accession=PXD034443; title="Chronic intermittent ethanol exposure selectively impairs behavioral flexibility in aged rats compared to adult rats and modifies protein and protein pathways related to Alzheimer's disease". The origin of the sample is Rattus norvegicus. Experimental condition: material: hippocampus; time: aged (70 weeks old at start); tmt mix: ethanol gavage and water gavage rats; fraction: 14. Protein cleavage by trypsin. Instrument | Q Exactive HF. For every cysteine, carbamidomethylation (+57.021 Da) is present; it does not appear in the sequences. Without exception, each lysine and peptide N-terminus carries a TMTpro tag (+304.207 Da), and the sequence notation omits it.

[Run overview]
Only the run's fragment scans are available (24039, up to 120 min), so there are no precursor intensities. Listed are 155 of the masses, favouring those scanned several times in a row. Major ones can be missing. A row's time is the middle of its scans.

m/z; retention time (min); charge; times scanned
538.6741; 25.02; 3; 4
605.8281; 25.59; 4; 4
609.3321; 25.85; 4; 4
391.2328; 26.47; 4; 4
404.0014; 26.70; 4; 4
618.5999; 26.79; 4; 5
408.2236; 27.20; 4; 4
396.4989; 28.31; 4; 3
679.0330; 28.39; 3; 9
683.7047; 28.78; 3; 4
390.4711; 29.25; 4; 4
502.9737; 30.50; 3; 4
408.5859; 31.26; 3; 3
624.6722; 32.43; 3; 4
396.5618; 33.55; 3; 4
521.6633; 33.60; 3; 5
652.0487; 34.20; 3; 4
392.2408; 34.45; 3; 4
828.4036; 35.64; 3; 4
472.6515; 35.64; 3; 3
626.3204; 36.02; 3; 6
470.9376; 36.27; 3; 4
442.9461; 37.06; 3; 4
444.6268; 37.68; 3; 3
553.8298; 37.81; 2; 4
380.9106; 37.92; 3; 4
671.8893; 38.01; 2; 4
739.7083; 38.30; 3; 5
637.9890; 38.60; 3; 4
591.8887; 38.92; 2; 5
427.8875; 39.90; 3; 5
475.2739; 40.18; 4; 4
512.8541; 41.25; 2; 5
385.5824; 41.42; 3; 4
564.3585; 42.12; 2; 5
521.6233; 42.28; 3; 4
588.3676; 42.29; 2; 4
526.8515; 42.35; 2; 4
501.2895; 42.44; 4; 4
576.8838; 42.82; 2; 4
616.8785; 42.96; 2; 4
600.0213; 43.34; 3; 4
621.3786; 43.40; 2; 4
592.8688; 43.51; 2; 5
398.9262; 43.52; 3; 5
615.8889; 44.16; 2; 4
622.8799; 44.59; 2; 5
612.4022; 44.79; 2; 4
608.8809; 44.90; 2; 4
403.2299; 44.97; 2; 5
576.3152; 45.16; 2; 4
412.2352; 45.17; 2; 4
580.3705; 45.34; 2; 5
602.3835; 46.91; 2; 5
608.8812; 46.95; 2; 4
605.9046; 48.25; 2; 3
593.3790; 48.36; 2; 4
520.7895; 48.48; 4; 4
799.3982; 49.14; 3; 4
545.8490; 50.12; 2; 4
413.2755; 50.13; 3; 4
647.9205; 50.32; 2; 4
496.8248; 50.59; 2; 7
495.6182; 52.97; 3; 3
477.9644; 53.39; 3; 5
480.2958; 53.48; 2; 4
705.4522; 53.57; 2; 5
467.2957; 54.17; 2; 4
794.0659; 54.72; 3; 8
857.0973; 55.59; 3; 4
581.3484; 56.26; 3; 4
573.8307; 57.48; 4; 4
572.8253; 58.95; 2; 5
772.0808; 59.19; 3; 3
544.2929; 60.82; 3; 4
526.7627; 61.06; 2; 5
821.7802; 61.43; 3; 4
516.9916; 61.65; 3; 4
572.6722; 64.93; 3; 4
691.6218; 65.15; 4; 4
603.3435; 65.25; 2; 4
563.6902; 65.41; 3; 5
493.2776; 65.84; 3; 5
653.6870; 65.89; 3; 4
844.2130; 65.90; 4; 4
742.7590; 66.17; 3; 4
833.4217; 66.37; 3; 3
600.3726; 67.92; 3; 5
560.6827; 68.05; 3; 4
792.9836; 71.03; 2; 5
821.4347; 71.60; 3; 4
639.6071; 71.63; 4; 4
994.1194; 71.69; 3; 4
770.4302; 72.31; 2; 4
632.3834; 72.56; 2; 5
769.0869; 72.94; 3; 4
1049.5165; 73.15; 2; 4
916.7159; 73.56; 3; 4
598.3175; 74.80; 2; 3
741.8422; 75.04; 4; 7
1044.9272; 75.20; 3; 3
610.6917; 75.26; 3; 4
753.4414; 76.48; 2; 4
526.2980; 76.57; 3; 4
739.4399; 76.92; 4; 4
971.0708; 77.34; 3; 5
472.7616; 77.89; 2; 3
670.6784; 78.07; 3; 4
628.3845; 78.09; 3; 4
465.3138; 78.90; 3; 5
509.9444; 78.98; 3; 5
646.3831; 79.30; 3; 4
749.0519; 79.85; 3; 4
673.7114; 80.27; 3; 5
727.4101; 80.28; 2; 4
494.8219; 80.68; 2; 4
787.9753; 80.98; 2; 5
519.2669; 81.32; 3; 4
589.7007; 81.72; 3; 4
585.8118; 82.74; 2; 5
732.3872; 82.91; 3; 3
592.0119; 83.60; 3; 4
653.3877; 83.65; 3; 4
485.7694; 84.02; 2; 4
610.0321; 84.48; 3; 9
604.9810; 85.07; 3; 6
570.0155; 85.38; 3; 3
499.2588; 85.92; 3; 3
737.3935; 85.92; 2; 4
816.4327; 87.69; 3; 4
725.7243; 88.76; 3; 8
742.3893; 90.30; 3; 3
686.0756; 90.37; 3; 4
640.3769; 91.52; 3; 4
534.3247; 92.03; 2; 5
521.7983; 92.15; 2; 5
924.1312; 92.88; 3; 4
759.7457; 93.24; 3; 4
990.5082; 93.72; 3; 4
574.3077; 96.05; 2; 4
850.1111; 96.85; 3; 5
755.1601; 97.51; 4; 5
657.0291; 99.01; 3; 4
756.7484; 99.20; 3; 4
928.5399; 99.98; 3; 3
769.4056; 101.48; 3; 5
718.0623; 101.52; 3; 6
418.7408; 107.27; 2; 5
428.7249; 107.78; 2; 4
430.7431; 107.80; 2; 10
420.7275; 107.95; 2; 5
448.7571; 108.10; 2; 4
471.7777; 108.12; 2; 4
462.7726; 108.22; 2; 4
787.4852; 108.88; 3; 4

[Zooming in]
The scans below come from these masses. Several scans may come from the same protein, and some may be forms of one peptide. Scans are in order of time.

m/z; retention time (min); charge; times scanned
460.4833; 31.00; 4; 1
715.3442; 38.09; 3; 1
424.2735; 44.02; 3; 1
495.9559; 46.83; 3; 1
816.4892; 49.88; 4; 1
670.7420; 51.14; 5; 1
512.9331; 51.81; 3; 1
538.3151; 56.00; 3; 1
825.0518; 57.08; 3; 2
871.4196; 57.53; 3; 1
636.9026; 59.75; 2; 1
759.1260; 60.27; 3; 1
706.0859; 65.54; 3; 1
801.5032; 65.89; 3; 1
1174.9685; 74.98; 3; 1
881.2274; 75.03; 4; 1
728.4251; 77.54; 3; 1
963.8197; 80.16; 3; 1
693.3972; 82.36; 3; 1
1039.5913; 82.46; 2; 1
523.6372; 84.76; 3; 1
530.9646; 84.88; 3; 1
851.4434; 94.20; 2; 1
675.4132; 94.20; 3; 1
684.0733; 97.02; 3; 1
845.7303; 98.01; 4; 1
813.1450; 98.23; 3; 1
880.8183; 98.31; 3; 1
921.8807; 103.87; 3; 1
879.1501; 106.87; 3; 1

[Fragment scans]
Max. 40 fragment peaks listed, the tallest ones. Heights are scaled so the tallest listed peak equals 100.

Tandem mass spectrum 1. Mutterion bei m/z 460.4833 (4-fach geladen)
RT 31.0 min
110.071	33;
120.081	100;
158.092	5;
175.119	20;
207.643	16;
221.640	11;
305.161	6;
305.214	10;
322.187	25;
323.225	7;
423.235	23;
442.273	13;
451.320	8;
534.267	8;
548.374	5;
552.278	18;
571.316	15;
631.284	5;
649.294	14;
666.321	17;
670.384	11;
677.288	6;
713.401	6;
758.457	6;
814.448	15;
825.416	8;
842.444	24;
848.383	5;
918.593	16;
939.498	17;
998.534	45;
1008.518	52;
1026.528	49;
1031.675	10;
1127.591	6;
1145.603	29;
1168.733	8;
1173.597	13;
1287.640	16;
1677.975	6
First choice: HDREPSFNETFR [99%]
Peak assignments: immonium F = 120.08, b6-H2O = 1008.52, b6 = 1026.53, a6 = 998.53, immonium H = 110.07, a7 = 1145.60, y2 = 322.19, b4 = 842.44, y3 = 423.24, y1 = 175.12, y4 = 552.28, y5 = 666.32, b5 = 939.50, b8 = 1287.64, a4 = 814.45, y5-NH3 = 649.29, b1 = 442.27, b7 = 1173.60, b1++ = 221.64, tag ion = 305.21, y4-H2O = 534.27, b4-NH3 = 825.42, y2-NH3 = 305.16, b3 = 713.40, y1-NH3 = 158.09

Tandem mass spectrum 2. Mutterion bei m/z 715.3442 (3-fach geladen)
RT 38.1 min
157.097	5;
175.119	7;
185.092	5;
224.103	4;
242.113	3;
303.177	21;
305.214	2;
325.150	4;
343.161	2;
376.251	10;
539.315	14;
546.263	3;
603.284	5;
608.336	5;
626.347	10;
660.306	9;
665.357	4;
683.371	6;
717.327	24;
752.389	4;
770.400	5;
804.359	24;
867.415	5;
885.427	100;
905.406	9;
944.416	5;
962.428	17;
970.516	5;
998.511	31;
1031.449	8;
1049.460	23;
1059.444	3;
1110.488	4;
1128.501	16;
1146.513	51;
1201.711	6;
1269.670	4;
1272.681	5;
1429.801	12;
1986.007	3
First choice: AYSGSDLPSGTSGGGGADGAR [99%]
Peak assignments: b6 = 885.43, y14 = 1146.51, b7 = 998.51, y9 = 717.33, y10 = 804.36, y13 = 1049.46, y3 = 303.18, y12 = 962.43, y14-H2O = 1128.50, b2 = 539.32, b1 = 376.25, b3 = 626.35, y8 = 660.31, y11 = 905.41, y13-H2O = 1031.45, y1 = 175.12, b4 = 683.37, a7 = 970.52, b5 = 770.40, b6-H2O = 867.42, b3-H2O = 608.34, internal PS = 185.09, internal PS-CO = 157.10, y7 = 603.28, y12-H2O = 944.42, b5-H2O = 752.39, b4-H2O = 665.36, internal PSG-H2O = 224.10, internal PSG = 242.11, y6 = 546.26, tag ion = 305.21, internal PSGT = 343.16

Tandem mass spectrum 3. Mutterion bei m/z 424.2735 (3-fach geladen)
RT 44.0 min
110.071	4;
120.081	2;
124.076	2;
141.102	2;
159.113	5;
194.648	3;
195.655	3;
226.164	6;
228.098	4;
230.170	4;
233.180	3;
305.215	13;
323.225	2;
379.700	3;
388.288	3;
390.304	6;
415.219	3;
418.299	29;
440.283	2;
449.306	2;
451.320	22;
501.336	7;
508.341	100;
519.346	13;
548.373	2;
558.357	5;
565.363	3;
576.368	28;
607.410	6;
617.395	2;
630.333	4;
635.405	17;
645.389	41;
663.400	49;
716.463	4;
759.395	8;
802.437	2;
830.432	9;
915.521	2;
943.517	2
First choice: ITGSVGK isolated at M+1 [99%]
Peak assignments: y2 = 508.34, b4 = 663.40, b4-H2O = 645.39, b1 = 418.30, b3 = 576.37, y1 = 451.32, prec++ = 635.41, b2 = 519.35, tag ion = 305.22, b2-H2O = 501.34, a1 = 390.30, y3 = 607.41, y1++ = 226.16, b3-H2O = 558.36, a3 = 548.37

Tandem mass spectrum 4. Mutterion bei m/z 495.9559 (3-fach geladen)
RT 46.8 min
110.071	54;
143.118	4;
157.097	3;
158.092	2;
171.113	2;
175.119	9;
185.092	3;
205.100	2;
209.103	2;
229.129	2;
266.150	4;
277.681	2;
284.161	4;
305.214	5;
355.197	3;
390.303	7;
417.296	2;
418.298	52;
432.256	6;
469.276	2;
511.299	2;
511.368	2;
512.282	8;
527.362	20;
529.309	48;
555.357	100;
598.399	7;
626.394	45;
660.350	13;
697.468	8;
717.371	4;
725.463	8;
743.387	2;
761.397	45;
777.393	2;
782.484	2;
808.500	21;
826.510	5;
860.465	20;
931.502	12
First choice: LHAVTMPSVAR [99%]
Peak assignments: b2 = 555.36, immonium H = 110.07, b1 = 418.30, y5 = 529.31, y7 = 761.40, b3 = 626.39, b5-H2O = 808.50, a2 = 527.36, y8 = 860.47, y6 = 660.35, y9 = 931.50, y1 = 175.12, b4 = 725.46, y5-NH3 = 512.28, a4 = 697.47, a1 = 390.30, a3 = 598.40, y4 = 432.26, b5 = 826.51, tag ion = 305.21, internal PSV-H2O = 266.15, internal PSV = 284.16, internal AV-CO = 143.12, internal PS = 185.09, internal PS-CO = 157.10, internal PSVA = 355.20, y2-NH3 = 229.13, internal HA = 209.10, y5-H2O = 511.30, y1-NH3 = 158.09, internal AV = 171.11, y7-H2O = 743.39

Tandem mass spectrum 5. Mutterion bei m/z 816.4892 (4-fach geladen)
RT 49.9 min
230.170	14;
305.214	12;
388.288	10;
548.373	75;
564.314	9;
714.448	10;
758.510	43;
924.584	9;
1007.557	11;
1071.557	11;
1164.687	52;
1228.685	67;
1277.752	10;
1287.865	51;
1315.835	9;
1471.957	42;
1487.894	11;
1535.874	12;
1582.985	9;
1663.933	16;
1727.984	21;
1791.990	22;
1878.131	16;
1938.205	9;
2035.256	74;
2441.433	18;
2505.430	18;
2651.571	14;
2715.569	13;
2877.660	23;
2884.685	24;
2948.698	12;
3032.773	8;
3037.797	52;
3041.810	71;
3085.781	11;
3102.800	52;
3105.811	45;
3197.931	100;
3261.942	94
First choice: SEGM(ox)AKPPLQQPSPKPIPK [90%]
Peak assignments: y2 = 548.37, y13 = 2035.26, b6 = 1228.69, b6-CH4SO = 1164.69, y6 = 1287.87, y4 = 758.51, y8 = 1471.96, b11 = 1791.99, b11-CH4SO = 1727.98, b15-CH4SO = 2441.43, b15 = 2505.43, b10 = 1663.93, b17-CH4SO = 2651.57, b17 = 2715.57, tag ion = 305.21, b9 = 1535.87, internal PSPK = 714.45, internal PPLQQ = 564.31, y9-NH3 = 1582.99, internal PSPKPI = 924.58, y12 = 1938.21

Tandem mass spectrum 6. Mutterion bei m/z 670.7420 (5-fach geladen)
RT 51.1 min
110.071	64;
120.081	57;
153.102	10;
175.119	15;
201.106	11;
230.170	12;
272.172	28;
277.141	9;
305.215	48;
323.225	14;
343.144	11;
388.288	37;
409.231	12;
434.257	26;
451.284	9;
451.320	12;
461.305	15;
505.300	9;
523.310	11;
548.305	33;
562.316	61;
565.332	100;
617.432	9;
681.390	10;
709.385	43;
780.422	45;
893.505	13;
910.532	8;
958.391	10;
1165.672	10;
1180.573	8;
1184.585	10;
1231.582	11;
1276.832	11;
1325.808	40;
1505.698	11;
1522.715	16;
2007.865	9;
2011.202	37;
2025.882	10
First choice: EQFALKPMNCPGHCLMFDHRPR [99%]
Peak assignments: y4 = 565.33, immonium H = 110.07, b2 = 562.32, immonium F = 120.08, tag ion = 305.22, b4 = 780.42, b3 = 709.39, b6 = 1325.81, y4-NH3 = 548.31, y2 = 272.17, b1 = 434.26, y12 = 1522.72, y1 = 175.12, b5 = 893.51, y12-NH3 = 1505.70, internal PMN = 343.14, y9 = 1231.58, a3 = 681.39, y16-NH3 = 2007.87, internal ALK = 617.43

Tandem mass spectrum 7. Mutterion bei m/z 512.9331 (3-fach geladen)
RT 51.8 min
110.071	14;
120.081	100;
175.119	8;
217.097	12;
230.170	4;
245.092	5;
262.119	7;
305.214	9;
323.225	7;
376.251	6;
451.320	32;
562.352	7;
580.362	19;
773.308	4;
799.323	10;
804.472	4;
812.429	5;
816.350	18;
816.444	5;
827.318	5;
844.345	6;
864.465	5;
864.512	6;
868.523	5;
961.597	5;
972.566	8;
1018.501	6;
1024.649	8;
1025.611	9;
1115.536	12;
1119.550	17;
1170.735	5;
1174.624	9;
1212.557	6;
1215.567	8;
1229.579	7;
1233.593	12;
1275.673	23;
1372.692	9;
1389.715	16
First choice: unassigned

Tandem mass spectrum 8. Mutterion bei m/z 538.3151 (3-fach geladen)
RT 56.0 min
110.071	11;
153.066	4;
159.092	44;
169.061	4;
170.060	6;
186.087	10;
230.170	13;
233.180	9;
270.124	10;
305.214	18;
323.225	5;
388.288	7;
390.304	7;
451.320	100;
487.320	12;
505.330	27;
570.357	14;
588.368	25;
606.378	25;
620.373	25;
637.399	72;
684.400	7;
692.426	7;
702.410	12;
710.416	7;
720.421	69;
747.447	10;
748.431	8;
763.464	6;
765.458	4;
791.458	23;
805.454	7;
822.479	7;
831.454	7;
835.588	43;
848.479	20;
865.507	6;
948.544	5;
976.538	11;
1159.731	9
First choice: LSTNAGQWK [99%]
Peak assignments: y1 = 451.32, y2 = 637.40, b4 = 720.42, immonium W = 159.09, b2 = 505.33, b3 = 606.38, b3-H2O = 588.37, y2-NH3 = 620.37, b5 = 791.46, b6 = 848.48, tag ion = 305.21, b4-H2O = 702.41, b2-H2O = 487.32, b7 = 976.54, internal NA = 186.09, y3-H2O = 747.45, y3-NH3 = 748.43, a1 = 390.30, y4 = 822.48, b6-NH3 = 831.45, y4-NH3 = 805.45, a4 = 692.43, a5 = 763.46, a7 = 948.54, y3 = 765.46

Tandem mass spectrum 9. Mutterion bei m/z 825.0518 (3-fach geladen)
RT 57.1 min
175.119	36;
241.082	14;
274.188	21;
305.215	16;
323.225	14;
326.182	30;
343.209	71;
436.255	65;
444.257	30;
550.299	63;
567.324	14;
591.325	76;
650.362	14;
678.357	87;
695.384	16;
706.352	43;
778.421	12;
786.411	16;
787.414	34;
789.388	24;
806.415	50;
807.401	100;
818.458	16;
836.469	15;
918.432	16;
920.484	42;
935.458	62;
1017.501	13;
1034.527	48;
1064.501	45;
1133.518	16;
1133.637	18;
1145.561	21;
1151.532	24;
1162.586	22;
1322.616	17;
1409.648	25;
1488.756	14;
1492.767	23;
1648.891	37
First choice: MNQQEESCQNLTDFTPAR [99%]
Peak assignments: y7 = 807.40, b3 = 678.36, y5 = 591.33, y3 = 343.21, b1 = 436.26, b2 = 550.30, b5 = 935.46, b4 = 806.42, y9 = 1034.53, b6 = 1064.50, y6 = 706.35, y8 = 920.48, y1 = 175.12, y4 = 444.26, y3-NH3 = 326.18, y12 = 1409.65, b4-NH3 = 789.39, b7 = 1151.53, y10 = 1162.59, y10-NH3 = 1145.56, y11 = 1322.62, tag ion = 305.22, b7-H2O = 1133.52, b5-NH3 = 918.43, a3 = 650.36, y9-NH3 = 1017.50, a4 = 778.42

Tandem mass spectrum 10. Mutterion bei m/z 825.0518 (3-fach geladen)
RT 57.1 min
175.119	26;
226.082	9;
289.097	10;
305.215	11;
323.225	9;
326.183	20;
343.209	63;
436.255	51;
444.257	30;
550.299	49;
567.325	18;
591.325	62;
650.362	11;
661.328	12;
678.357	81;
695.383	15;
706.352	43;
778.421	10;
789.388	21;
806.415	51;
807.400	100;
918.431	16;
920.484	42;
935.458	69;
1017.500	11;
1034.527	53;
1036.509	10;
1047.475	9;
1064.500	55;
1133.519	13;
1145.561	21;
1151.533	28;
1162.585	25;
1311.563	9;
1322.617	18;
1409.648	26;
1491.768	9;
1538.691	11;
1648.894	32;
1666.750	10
Same precursor as scan 9 and at about the same time. Recurring here: that scan's y5, y6, y7, y8, y9, y10, y11 and y12.
First choice: MNQQEESCQNLTDFTPAR [99%]
Peak assignments: y7 = 807.40, b3 = 678.36, b5 = 935.46, y3 = 343.21, y5 = 591.33, b6 = 1064.50, y9 = 1034.53, b4 = 806.42, b1 = 436.26, b2 = 550.30, y6 = 706.35, y8 = 920.48, y4 = 444.26, b7 = 1151.53, y12 = 1409.65, y1 = 175.12, y10 = 1162.59, b4-NH3 = 789.39, y10-NH3 = 1145.56, y3-NH3 = 326.18, y11 = 1322.62, b5-NH3 = 918.43, b7-H2O = 1133.52, b3-NH3 = 661.33, y9-NH3 = 1017.50, y13 = 1538.69, a3 = 650.36, tag ion = 305.22, internal CQ = 289.10, b11 = 1666.75, a6 = 1036.51, a4 = 778.42, b6-NH3 = 1047.48, b8 = 1311.56

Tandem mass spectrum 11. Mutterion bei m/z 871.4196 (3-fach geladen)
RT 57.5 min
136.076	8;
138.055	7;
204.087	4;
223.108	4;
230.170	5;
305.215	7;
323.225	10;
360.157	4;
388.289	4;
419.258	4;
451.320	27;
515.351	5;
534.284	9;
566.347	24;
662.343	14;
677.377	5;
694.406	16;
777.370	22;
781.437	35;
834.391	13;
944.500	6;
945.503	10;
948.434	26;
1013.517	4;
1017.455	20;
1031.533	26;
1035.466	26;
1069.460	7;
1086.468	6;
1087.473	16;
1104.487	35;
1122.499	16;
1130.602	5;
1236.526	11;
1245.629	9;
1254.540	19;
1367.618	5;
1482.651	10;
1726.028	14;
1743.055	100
First choice: NDQDGNSSMIDVSYSQDK isolated at M+1 [99%]
Peak assignments: y4 = 781.44, b8-H2O = 1104.49, y1 = 451.32, b6 = 948.43, y6 = 1031.53, b7 = 1035.47, y2 = 566.35, b4 = 777.37, b7-H2O = 1017.46, b8 = 1122.50, y3 = 694.41, b3 = 662.34, b5 = 834.39, y5 isotope = 945.50, b2 = 534.28, y8 = 1245.63, immonium Y = 136.08, tag ion = 305.22, y5 = 944.50, y7 = 1130.60, y3-NH3 = 677.38, b1 = 419.26, internal MID = 360.16, y6-H2O = 1013.52

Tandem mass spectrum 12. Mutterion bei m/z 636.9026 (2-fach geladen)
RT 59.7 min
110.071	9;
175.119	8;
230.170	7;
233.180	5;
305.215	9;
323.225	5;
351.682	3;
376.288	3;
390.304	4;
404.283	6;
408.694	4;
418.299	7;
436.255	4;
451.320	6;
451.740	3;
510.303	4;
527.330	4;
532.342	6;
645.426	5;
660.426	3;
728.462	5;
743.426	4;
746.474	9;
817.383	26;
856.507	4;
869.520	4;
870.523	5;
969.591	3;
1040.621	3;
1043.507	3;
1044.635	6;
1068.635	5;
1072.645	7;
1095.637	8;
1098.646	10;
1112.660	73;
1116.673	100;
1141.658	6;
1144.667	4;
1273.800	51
First choice: VQLTPLAAR [90%]
Peak assignments: b4 = 746.47, tag ion = 305.22, y1 = 175.12, b1 = 404.28, b2 = 532.34, b3 = 645.43, b4-H2O = 728.46, y5 = 527.33, y5-NH3 = 510.30, y8 = 869.52, a1 = 376.29

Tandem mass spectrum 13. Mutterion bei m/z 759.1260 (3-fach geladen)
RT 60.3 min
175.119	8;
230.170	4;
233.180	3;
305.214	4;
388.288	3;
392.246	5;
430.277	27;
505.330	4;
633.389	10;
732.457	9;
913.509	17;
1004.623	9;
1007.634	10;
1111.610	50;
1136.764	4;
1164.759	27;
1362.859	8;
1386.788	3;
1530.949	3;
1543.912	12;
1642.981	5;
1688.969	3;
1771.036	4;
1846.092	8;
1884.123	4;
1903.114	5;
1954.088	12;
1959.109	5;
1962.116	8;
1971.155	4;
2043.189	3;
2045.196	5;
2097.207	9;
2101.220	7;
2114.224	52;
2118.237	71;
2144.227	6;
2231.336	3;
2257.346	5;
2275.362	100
First choice: SLQVKPTPALSDGVVR [99%]
Peak assignments: prec = 2275.36, y11 = 1111.61, y4 = 430.28, b5 = 1164.76, y9 = 913.51, y12 = 1543.91, b3 = 633.39, b4 = 732.46, b7 = 1362.86, y1 = 175.12, b12 = 1846.09, y13 = 1642.98, b1 = 392.25, b13 = 1903.11, tag ion = 305.21, b2 = 505.33, y14 = 1771.04, a5 = 1136.76, y15 = 1884.12, b9 = 1530.95

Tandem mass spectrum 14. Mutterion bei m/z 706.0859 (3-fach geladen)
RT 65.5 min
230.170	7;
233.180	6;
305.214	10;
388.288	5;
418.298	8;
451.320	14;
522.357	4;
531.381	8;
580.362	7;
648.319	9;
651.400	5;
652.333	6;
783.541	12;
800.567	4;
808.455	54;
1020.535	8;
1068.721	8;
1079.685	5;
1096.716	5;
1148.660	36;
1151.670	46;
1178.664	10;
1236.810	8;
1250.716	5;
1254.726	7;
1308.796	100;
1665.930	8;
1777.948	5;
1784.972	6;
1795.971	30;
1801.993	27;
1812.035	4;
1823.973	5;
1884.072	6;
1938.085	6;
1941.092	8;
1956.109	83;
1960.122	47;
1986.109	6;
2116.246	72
First choice: LILRPQAPDPMEK [99%]
Peak assignments: b9 = 1308.80, prec = 2116.25, y4 = 808.46, y1 = 451.32, b4-NH3 = 783.54, tag ion = 305.21, a7 = 1068.72, b1 = 418.30, b2 = 531.38, y6 = 1020.54, b12 = 1665.93, y2 = 580.36, b7 = 1096.72, b7-NH3 = 1079.69, b4 = 800.57

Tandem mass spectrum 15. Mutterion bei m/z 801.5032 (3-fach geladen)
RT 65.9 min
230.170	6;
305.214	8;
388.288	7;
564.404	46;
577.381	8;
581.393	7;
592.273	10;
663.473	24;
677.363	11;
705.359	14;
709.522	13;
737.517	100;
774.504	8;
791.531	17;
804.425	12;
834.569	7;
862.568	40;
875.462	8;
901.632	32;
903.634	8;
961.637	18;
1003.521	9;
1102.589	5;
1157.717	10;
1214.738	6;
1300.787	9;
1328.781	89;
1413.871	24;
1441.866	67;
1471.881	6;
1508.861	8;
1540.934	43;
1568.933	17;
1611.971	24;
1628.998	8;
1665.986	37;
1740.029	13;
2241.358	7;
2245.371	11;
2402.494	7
First choice: KPPPEGNIVAQVIK [99%]
Peak assignments: b1 = 737.52, b7 = 1328.78, b8 = 1441.87, y2 = 564.40, b9 = 1540.93, y5 = 862.57, y13 = 1665.99, y3 = 663.47, a8 = 1413.87, b10 = 1611.97, y6 = 961.64, y12 = 1568.93, y4 = 791.53, b11 = 1740.03, a1 = 709.52, b5 = 1157.72, internal PPPEGN = 592.27, a7 = 1300.79, y4-NH3 = 774.50, tag ion = 305.21, a3 = 903.63, b2 = 834.57, prec = 2402.49, y11 = 1471.88, b6 = 1214.74

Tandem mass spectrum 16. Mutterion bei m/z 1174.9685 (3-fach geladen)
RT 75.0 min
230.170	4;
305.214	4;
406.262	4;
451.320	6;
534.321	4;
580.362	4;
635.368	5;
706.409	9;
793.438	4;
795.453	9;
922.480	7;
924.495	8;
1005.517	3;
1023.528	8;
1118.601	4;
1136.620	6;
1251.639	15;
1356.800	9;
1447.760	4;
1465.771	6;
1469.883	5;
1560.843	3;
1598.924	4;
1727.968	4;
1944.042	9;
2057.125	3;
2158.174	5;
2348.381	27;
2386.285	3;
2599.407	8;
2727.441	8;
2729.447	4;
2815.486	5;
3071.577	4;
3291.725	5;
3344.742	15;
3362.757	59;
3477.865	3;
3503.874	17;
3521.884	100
First choice: TQTASETLDITISEEEIKESQEK isolated at M+1 [99%]
Peak assignments: prec = 3521.88, b9 = 1251.64, b4 = 706.41, y6 = 1356.80, y4 = 795.45, y11 = 1944.04, y5 = 924.50, b7 = 1023.53, b19 = 2727.44, b6 = 922.48, y1 = 451.32, b11 = 1465.77, b8 = 1136.62, y7 = 1469.88, y13 = 2158.17, b3 = 635.37, y18 = 2729.45, y9 = 1727.97, b5 = 793.44, b11-H2O = 1447.76, b1 = 406.26, b8-H2O = 1118.60, tag ion = 305.21, y8 = 1598.92, b2 = 534.32, b22 = 3071.58, y2 = 580.36, b7-H2O = 1005.52, y12 = 2057.13, b12-H2O = 1560.84, y15 = 2386.29

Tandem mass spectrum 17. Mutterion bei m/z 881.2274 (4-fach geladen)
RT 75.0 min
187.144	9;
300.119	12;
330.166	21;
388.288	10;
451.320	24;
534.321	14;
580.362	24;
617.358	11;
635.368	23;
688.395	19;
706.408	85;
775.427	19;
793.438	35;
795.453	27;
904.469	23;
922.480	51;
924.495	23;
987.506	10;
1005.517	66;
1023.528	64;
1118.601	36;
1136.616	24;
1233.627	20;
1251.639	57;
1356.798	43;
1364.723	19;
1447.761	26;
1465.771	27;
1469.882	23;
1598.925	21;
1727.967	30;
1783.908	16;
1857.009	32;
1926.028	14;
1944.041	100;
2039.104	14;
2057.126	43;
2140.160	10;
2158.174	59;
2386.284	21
First choice: TQTASETLDITISEEEIKESQEK [99%]
Peak assignments: y11 = 1944.04, b4 = 706.41, b7-H2O = 1005.52, b7 = 1023.53, y13 = 2158.17, b9 = 1251.64, b6 = 922.48, y6 = 1356.80, y12 = 2057.13, b8-H2O = 1118.60, b5 = 793.44, y10 = 1857.01, y9 = 1727.97, b11 = 1465.77, y4 = 795.45, b11-H2O = 1447.76, y1 = 451.32, y2 = 580.36, b8 = 1136.62, y5 = 924.50, y7 = 1469.88, b3 = 635.37, b6-H2O = 904.47, internal TLD = 330.17, y8 = 1598.93, y15 = 2386.28, b9-H2O = 1233.63, b10 = 1364.72, b5-H2O = 775.43, b4-H2O = 688.40, b2 = 534.32, y12-H2O = 2039.10, y11-H2O = 1926.03, b3-H2O = 617.36, y13-H2O = 2140.16

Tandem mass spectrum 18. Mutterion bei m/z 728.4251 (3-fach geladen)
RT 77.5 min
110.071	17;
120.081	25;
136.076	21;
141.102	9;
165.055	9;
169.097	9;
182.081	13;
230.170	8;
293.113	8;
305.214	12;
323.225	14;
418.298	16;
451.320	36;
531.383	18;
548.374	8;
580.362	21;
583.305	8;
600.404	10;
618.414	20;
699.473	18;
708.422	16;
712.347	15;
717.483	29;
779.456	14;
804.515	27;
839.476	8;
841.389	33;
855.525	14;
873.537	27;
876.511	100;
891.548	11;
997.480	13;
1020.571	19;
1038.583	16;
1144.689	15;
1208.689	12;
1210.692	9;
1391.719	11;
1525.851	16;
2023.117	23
First choice: IISVSSM(ox)LGVPAQEK [99%]
Peak assignments: y5 = 876.51, y1 = 451.32, b4 = 717.48, b6-H2O = 873.54, b5 = 804.52, y2 = 580.36, b3 = 618.41, b7-H2O = 1020.57, b4-H2O = 699.47, b2 = 531.38, b1 = 418.30, b7 = 1038.58, y3 = 708.42, b9-CH4SO = 1144.69, y4 = 779.46, tag ion = 305.21, b9 = 1208.69, b6 = 891.55, b3-H2O = 600.40, internal PA = 169.10, internal PA-CO = 141.10

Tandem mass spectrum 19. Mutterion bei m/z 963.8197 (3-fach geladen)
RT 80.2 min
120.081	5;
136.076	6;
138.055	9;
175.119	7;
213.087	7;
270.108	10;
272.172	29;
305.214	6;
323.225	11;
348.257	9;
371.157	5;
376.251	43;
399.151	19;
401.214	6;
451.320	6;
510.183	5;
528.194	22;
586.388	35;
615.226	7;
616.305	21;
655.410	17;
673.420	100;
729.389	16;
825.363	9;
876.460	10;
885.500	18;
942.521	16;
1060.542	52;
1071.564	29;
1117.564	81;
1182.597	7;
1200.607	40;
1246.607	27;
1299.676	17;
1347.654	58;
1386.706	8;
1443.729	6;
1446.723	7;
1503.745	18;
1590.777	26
First choice: APLSPDGEEVSGVTEGPSFLSQEPR [99%]
Peak assignments: b4 = 673.42, y10 = 1117.56, y12 = 1347.65, y9 = 1060.54, b1 = 376.25, b9 = 1200.61, b3 = 586.39, y2 = 272.17, b8 = 1071.56, y11 = 1246.61, y15 = 1590.78, internal PDGEE = 528.19, y5 = 616.31, internal PDGE = 399.15, b6 = 885.50, y14 = 1503.75, b10 = 1299.68, b4-H2O = 655.41, b7 = 942.52, y6 = 729.39, y7 = 876.46, internal PDG = 270.11, a1 = 348.26, b11 = 1386.71, y13 = 1446.72, b9-H2O = 1182.60, y1 = 175.12, internal PD = 213.09, b12 = 1443.73, tag ion = 305.21, y3 = 401.21, internal EGPS = 371.16, immonium F = 120.08

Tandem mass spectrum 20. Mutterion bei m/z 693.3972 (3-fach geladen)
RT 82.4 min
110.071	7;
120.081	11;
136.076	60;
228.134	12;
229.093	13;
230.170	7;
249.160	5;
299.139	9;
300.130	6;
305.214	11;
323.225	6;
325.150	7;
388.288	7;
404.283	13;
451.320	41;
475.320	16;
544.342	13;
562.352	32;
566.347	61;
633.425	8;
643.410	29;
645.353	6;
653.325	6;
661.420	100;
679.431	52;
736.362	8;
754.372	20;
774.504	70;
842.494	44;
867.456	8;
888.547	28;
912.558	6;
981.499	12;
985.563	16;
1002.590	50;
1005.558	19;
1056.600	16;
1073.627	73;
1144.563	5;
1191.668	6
First choice: VASVLNNAYYLDK [99%]
Peak assignments: b4 = 661.42, b8 = 1073.63, b5 = 774.50, y2 = 566.35, immonium Y = 136.08, y3 = 679.43, b7 = 1002.59, y4 = 842.49, y1 = 451.32, b3 = 562.35, b4-H2O = 643.41, b6 = 888.55, y5 = 1005.56, b7-NH3 = 985.56, b8-NH3 = 1056.60, b2 = 475.32, b3-H2O = 544.34, internal NN = 229.09, b1 = 404.28, internal LN = 228.13, tag ion = 305.21, a4 = 633.43, internal NNA = 300.13

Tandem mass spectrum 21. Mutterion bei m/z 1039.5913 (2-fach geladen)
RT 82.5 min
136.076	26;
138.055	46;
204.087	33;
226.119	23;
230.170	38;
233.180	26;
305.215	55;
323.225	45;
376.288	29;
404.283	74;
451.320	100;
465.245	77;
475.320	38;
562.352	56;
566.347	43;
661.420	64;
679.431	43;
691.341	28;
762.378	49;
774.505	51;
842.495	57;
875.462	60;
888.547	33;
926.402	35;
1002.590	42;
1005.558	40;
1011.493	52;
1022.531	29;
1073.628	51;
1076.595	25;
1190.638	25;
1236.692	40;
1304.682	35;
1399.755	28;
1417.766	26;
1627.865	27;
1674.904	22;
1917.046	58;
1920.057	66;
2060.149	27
The same neutral mass as scan 20, in a different charge state and at about the same time. Shared peaks include that scan's b6, b7, b8, y1, y2, y3, y4 and y5.
First choice: VASVLNNAYYLDK [99%]
Peak assignments: y1 = 451.32, b1 = 404.28, b4 = 661.42, y4 = 842.50, b3 = 562.35, tag ion = 305.22, b5 = 774.51, b8 = 1073.63, y2 = 566.35, y3 = 679.43, b7 = 1002.59, y5 = 1005.56, b9 = 1236.69, b2 = 475.32, y8 = 1304.68, b6 = 888.55, a1 = 376.29, b10 = 1399.76, b12 = 1627.87, y9 = 1417.77, immonium Y = 136.08, y7 = 1190.64, y6 = 1076.60, y12 = 1674.90

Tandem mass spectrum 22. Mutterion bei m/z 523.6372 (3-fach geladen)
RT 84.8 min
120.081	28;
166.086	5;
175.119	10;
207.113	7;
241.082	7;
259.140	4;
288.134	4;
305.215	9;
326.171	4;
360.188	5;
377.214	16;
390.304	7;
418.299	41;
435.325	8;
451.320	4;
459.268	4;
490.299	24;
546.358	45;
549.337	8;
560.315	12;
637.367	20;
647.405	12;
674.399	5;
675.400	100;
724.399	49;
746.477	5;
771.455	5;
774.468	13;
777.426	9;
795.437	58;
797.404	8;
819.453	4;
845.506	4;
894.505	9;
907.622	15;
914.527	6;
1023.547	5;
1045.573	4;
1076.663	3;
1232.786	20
First choice: LQEVASFITTR [99%]
Peak assignments: b3 = 675.40, y7 = 795.44, y6 = 724.40, b2 = 546.36, b1 = 418.30, immonium F = 120.08, y4 = 490.30, y5 = 637.37, y3 = 377.21, b4 = 774.47, a3 = 647.41, y1 = 175.12, tag ion = 305.22, y7-H2O = 777.43, y8 = 894.51, a1 = 390.30, b6-H2O = 914.53, y3-NH3 = 360.19, a4 = 746.48, y9 = 1023.55, y2-NH3 = 259.14, b5 = 845.51

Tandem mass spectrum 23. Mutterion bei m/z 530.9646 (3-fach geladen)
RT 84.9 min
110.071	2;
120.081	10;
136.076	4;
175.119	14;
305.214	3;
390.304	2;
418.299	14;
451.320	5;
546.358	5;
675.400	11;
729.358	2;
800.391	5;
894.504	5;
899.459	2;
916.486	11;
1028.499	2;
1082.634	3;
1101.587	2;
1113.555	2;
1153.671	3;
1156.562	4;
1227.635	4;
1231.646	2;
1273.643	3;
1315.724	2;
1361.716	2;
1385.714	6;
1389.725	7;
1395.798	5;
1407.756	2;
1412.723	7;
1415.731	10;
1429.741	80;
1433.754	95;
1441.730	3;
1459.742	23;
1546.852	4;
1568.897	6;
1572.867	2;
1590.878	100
First choice: LQEVASFITTR and a sodium ion in place of a proton (+21.982 Da), position not fixed by the fragments [40%]
Peak assignments: prec = 1590.88, y1 = 175.12, b1 = 418.30, immonium F = 120.08, y8 = 894.50, b2 = 546.36, y10-NH3 = 1156.56, tag ion = 305.21, y9-NH3 = 1028.50, a1 = 390.30, b7 = 1101.59, b9 = 1315.72

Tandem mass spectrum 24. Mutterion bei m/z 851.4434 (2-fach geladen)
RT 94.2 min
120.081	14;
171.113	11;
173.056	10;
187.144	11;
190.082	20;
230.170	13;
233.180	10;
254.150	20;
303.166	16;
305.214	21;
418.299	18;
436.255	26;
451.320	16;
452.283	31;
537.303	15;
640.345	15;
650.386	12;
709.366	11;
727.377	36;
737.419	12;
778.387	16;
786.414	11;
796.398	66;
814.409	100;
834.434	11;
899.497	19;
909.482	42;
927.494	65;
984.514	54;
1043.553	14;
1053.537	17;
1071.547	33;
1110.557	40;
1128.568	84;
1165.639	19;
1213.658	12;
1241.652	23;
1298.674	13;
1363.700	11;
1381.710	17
First choice: FMGSSLGSGLGTLGN [99%]
Peak assignments: b5 = 814.41, b9 = 1128.57, b5-H2O = 796.40, b6 = 927.49, b7 = 984.51, b6-H2O = 909.48, b9-H2O = 1110.56, b4 = 727.38, b8 = 1071.55, b1 = 452.28, b10 = 1241.65, tag ion = 305.21, y2 = 190.08, a6 = 899.50, b12-H2O = 1381.71, b8-H2O = 1053.54, y3 = 303.17, b3 = 640.35, immonium F = 120.08, a8 = 1043.55, b11 = 1298.67, a10 = 1213.66, internal LG = 171.11, a5 = 786.41, b4-H2O = 709.37, y2-NH3 = 173.06

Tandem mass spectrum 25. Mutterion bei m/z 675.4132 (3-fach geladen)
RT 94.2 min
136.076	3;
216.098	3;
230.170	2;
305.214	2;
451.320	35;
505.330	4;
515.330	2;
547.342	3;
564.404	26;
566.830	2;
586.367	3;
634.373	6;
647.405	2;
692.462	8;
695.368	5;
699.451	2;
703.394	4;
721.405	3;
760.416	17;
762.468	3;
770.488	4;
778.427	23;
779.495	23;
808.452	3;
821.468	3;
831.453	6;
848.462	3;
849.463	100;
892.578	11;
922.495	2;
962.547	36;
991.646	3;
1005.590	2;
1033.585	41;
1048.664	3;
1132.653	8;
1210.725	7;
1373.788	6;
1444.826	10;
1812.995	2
First choice: TVESGALAVLSQLK [99%]
Peak assignments: b6 = 849.46, b8 = 1033.59, b7 = 962.55, y1 = 451.32, y2 = 564.40, b5 = 778.43, y4 = 779.50, b5-H2O = 760.42, y5 = 892.58, y3 = 692.46, b9 = 1132.65, b3 = 634.37, b6-H2O = 831.45, b2 = 505.33, b4-H2O = 703.39, internal SQ = 216.10, a6 = 821.47, y6 = 991.65, y4-NH3 = 762.47, b4 = 721.41, a8 = 1005.59, tag ion = 305.21

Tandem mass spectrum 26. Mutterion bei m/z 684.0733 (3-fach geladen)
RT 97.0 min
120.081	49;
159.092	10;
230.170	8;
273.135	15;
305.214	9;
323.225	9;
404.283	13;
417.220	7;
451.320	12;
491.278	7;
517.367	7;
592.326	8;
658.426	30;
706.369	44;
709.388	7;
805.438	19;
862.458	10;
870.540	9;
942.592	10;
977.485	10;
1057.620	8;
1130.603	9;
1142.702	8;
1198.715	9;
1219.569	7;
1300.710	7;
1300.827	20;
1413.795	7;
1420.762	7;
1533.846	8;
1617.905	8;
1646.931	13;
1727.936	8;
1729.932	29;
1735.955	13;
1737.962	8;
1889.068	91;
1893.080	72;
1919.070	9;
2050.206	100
First choice: VLLFTDDVALVSK with a sodium ion in place of a proton (+21.982 Da); the site is not settled [90%]
Peak assignments: prec = 2050.21, immonium F = 120.08, y12 = 1646.93, b1 = 404.28, y1 = 451.32, tag ion = 305.21, b7 = 1130.60, y11 = 1533.85, y7 = 1057.62, b9 = 1300.71, b2 = 517.37, y10 = 1420.76, b10 = 1413.80

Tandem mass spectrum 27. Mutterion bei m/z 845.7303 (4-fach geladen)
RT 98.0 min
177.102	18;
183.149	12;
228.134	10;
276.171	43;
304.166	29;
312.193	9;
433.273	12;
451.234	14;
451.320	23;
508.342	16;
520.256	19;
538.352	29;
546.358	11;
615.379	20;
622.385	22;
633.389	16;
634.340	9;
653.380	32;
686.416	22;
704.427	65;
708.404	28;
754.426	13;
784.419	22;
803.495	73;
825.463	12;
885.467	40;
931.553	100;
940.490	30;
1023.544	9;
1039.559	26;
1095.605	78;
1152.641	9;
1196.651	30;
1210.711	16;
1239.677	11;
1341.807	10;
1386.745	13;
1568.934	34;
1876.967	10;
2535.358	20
First choice: QISAVQPSIINLSAASSLVTPITMDSK [99%]
Peak assignments: b6 = 931.55, y7 = 1095.61, b5 = 803.50, b4 = 704.43, y5 = 885.47, b12 = 1568.93, y3 = 653.38, y8 = 1196.65, y2 = 538.35, y1 = 451.32, y4 = 784.42, b4-H2O = 686.42, b3-H2O = 615.38, b3 = 633.39, b9-H2O = 1210.71, b1 = 433.27, b2 = 546.36, b10 = 1341.81, internal VQ = 228.13, internal TPI = 312.19

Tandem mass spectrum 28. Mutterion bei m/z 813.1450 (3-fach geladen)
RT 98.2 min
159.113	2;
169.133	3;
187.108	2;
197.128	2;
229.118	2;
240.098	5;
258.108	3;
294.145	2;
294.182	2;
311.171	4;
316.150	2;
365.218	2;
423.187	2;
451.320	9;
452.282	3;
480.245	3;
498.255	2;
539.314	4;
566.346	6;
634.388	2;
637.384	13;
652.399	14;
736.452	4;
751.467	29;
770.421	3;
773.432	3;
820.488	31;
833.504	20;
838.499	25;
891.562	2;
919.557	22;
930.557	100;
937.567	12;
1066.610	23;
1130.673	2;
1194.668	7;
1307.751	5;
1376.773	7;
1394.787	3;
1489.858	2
First choice: FSLVSVEQLSLPPVADK [99%]
Peak assignments: y6 = 930.56, b5-H2O = 820.49, b4 = 751.47, b5 = 838.50, b7 = 1066.61, b6-H2O = 919.56, y5 = 833.50, b3 = 652.40, y3 = 637.38, b6 = 937.57, y1 = 451.32, b10-H2O = 1376.77, b8 = 1194.67, y2 = 566.35, b9 = 1307.75, internal EQ-H2O = 240.10, y4 = 736.45, b2 = 539.31, internal EQ = 258.11, internal PV-CO = 169.13, b10 = 1394.79, b1 = 452.28, internal PPVAD = 480.25, internal PV = 197.13, internal SVE = 316.15, internal PPV = 294.18, y8 = 1130.67, internal VE = 229.12, b11-H2O = 1489.86, internal VS = 187.11, b3-H2O = 634.39, internal PPVA = 365.22, internal VS-CO = 159.11

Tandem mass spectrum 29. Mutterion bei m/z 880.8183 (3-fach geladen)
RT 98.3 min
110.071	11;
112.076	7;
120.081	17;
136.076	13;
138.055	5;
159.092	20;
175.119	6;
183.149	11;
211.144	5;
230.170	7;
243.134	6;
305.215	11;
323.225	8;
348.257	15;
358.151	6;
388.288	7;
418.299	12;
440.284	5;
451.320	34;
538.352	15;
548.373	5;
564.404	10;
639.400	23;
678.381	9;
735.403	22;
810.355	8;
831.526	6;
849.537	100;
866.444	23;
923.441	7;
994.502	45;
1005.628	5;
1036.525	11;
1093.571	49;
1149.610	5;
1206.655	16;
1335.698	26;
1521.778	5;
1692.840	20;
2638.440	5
First choice: LMEGMQVLEWNGVPLTSK [99%]
Peak assignments: y5 = 849.54, b7 = 1093.57, b6 = 994.50, y1 = 451.32, b9 = 1335.70, b5 = 866.44, y3 = 639.40, b4 = 735.40, b12 = 1692.84, immonium W = 159.09, b8 = 1206.66, y2 = 538.35, b1 = 418.30, tag ion = 305.22, internal PL-CO = 183.15, b3 = 678.38, internal WNG = 358.15, internal LE = 243.13, y5-H2O = 831.53, internal PL = 211.14, y7 = 1005.63, b10 = 1521.78

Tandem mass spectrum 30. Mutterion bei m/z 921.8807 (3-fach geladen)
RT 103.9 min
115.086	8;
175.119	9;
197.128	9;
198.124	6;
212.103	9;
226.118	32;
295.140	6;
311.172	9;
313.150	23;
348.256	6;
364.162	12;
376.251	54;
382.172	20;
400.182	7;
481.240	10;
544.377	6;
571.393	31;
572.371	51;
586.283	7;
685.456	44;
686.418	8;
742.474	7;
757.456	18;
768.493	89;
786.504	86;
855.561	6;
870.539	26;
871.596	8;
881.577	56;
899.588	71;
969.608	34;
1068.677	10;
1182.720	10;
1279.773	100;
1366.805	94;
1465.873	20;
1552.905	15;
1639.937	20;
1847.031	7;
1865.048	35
First choice: APVITIPQSSVSPNVVIADLGLIR [99%]
Peak assignments: y12 = 1279.77, y13 = 1366.81, b5-H2O = 768.49, b5 = 786.50, b6 = 899.59, b6-H2O = 881.58, b1 = 376.25, b3 = 572.37, b4 = 685.46, y18 = 1865.05, y9 = 969.61, internal PQ = 226.12, y5 = 571.39, y8 = 870.54, internal PQS = 313.15, y14 = 1465.87, y16 = 1639.94, y7 = 757.46, y15 = 1552.91, y10 = 1068.68, y11 = 1182.72, internal PV = 197.13, y1 = 175.12, internal PN = 212.10, internal PNV = 311.17, y6 = 686.42, a6 = 871.60, internal PQSS = 400.18, y18-H2O = 1847.03, internal PQSSVS = 586.28, a3 = 544.38, internal PQ-CO = 198.12, internal PQS-H2O = 295.14, a1 = 348.26

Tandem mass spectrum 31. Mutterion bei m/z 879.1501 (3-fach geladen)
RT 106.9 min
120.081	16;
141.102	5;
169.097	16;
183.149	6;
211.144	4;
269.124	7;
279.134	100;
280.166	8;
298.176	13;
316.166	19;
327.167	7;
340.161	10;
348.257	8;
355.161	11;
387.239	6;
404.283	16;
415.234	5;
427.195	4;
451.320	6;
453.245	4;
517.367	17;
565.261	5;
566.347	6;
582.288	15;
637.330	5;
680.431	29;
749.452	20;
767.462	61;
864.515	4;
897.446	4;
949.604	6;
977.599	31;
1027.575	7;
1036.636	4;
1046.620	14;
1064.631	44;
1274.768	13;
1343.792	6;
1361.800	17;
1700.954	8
First choice: VLYSPISPLSPGNALEPAFVPY [99%]
Peak assignments: y2 = 279.13, b4 = 767.46, b7 = 1064.63, b6 = 977.60, b3 = 680.43, b4-H2O = 749.45, internal PAF = 316.17, b10 = 1361.80, b2 = 517.37, internal PA = 169.10, immonium F = 120.08, b1 = 404.28, internal PGNALE = 582.29, b7-H2O = 1046.62, b9 = 1274.77, internal SPI = 298.18, internal PGNA = 340.16, b14 = 1700.95, internal SPI-H2O = 280.17, internal PGN = 269.12, a6 = 949.60, internal PI-CO = 183.15, b10-H2O = 1343.79, internal PA-CO = 141.10, internal PAFV = 415.23, internal PGNAL = 453.25, a7 = 1036.64, internal PI = 211.14, b5 = 864.52

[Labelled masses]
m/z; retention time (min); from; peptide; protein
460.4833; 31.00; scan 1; HDREPSFNETFR; Pclo
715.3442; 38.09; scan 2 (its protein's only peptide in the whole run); AYSGSDLPSGTSGGGGADGAR; Znrf2 (rests on one peptide)
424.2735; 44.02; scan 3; ITGSVGK isolated at M+1; Vps13c
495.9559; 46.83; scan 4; LHAVTMPSVAR; Tenm2
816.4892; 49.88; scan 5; SEGM(ox)AKPPLQQPSPKPIPK; Pclo
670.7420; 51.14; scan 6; EQFALKPMNCPGHCLMFDHRPR; Tars1
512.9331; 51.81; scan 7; unknown; -
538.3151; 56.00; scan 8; LSTNAGQWK; Armh3
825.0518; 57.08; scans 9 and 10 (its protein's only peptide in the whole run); MNQQEESCQNLTDFTPAR; Ajap1 (rests on one peptide)
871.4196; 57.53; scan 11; NDQDGNSSMIDVSYSQDK isolated at M+1; Vps13c
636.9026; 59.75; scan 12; VQLTPLAAR; Islr2
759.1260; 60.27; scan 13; SLQVKPTPALSDGVVR; Grsf1
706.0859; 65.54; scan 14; LILRPQAPDPMEK; Islr2
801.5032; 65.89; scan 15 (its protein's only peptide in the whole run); KPPPEGNIVAQVIK; Slc15a2 (rests on one peptide)
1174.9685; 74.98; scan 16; TQTASETLDITISEEEIKESQEK isolated at M+1; Pclo
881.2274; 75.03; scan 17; TQTASETLDITISEEEIKESQEK; Pclo
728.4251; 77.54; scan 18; IISVSSM(ox)LGVPAQEK; Thtpa
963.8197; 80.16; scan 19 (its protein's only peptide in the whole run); APLSPDGEEVSGVTEGPSFLSQEPR; Cabin1 (rests on one peptide)
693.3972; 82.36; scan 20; VASVLNNAYYLDK; Tenm2
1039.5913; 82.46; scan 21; VASVLNNAYYLDK; Tenm2
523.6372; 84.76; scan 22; LQEVASFITTR; Thtpa
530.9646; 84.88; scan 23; LQEVASFITTR plus a sodium ion in place of a proton (+21.982 Da), site not determined (only a guess); Thtpa, if the peptide is right
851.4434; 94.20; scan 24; FMGSSLGSGLGTLGN; Pclo
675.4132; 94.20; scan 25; TVESGALAVLSQLK; Islr2
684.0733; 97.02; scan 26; VLLFTDDVALVSK plus a sodium ion in place of a proton (+21.982 Da), site not determined; Vps13c
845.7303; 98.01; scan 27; QISAVQPSIINLSAASSLVTPITMDSK; a variant or close relative of Pclo
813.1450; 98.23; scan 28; FSLVSVEQLSLPPVADK; Vps13c
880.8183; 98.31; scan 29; LMEGMQVLEWNGVPLTSK; Pclo
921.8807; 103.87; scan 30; APVITIPQSSVSPNVVIADLGLIR; Vps13c
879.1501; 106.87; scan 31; VLYSPISPLSPGNALEPAFVPY; Pclo

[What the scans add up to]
- Scans 1, 5, 16, 17, 24, 27, 29 and 31: 7 peptides of Protein piccolo (Pclo, Q9JKS6) or of its close relatives.
- Scans 3, 11, 26, 28 and 30: 5 peptides of Vacuolar protein sorting 13 homolog C (Vps13c, A0A8I5ZMR7). These scans cover residues 1736-1759, 1764-1780, 1991-2008, 3033-3045 and 3453-3459 of its 3718 residues.
- Scans 4, 20 and 21: 2 peptides of Teneurin-2 (Tenm2, Q9R1K2). These scans cover residues 1961-1971 and 2596-2608 of its 2774 residues.
- Scans 12, 14 and 25: 3 peptides of Immunoglobulin superfamily containing leucine-rich repeat protein 2 (Islr2, M0R4G0). These scans cover residues 90-103, 501-509 and 628-640 of its 746 residues.
- Scans 18 and 22: 2 peptides of Thiamine-triphosphatase (Thtpa, Q8CGV7). These scans cover residues 115-125 and 175-189 of its 224 residues. Scan 23 may belong here too.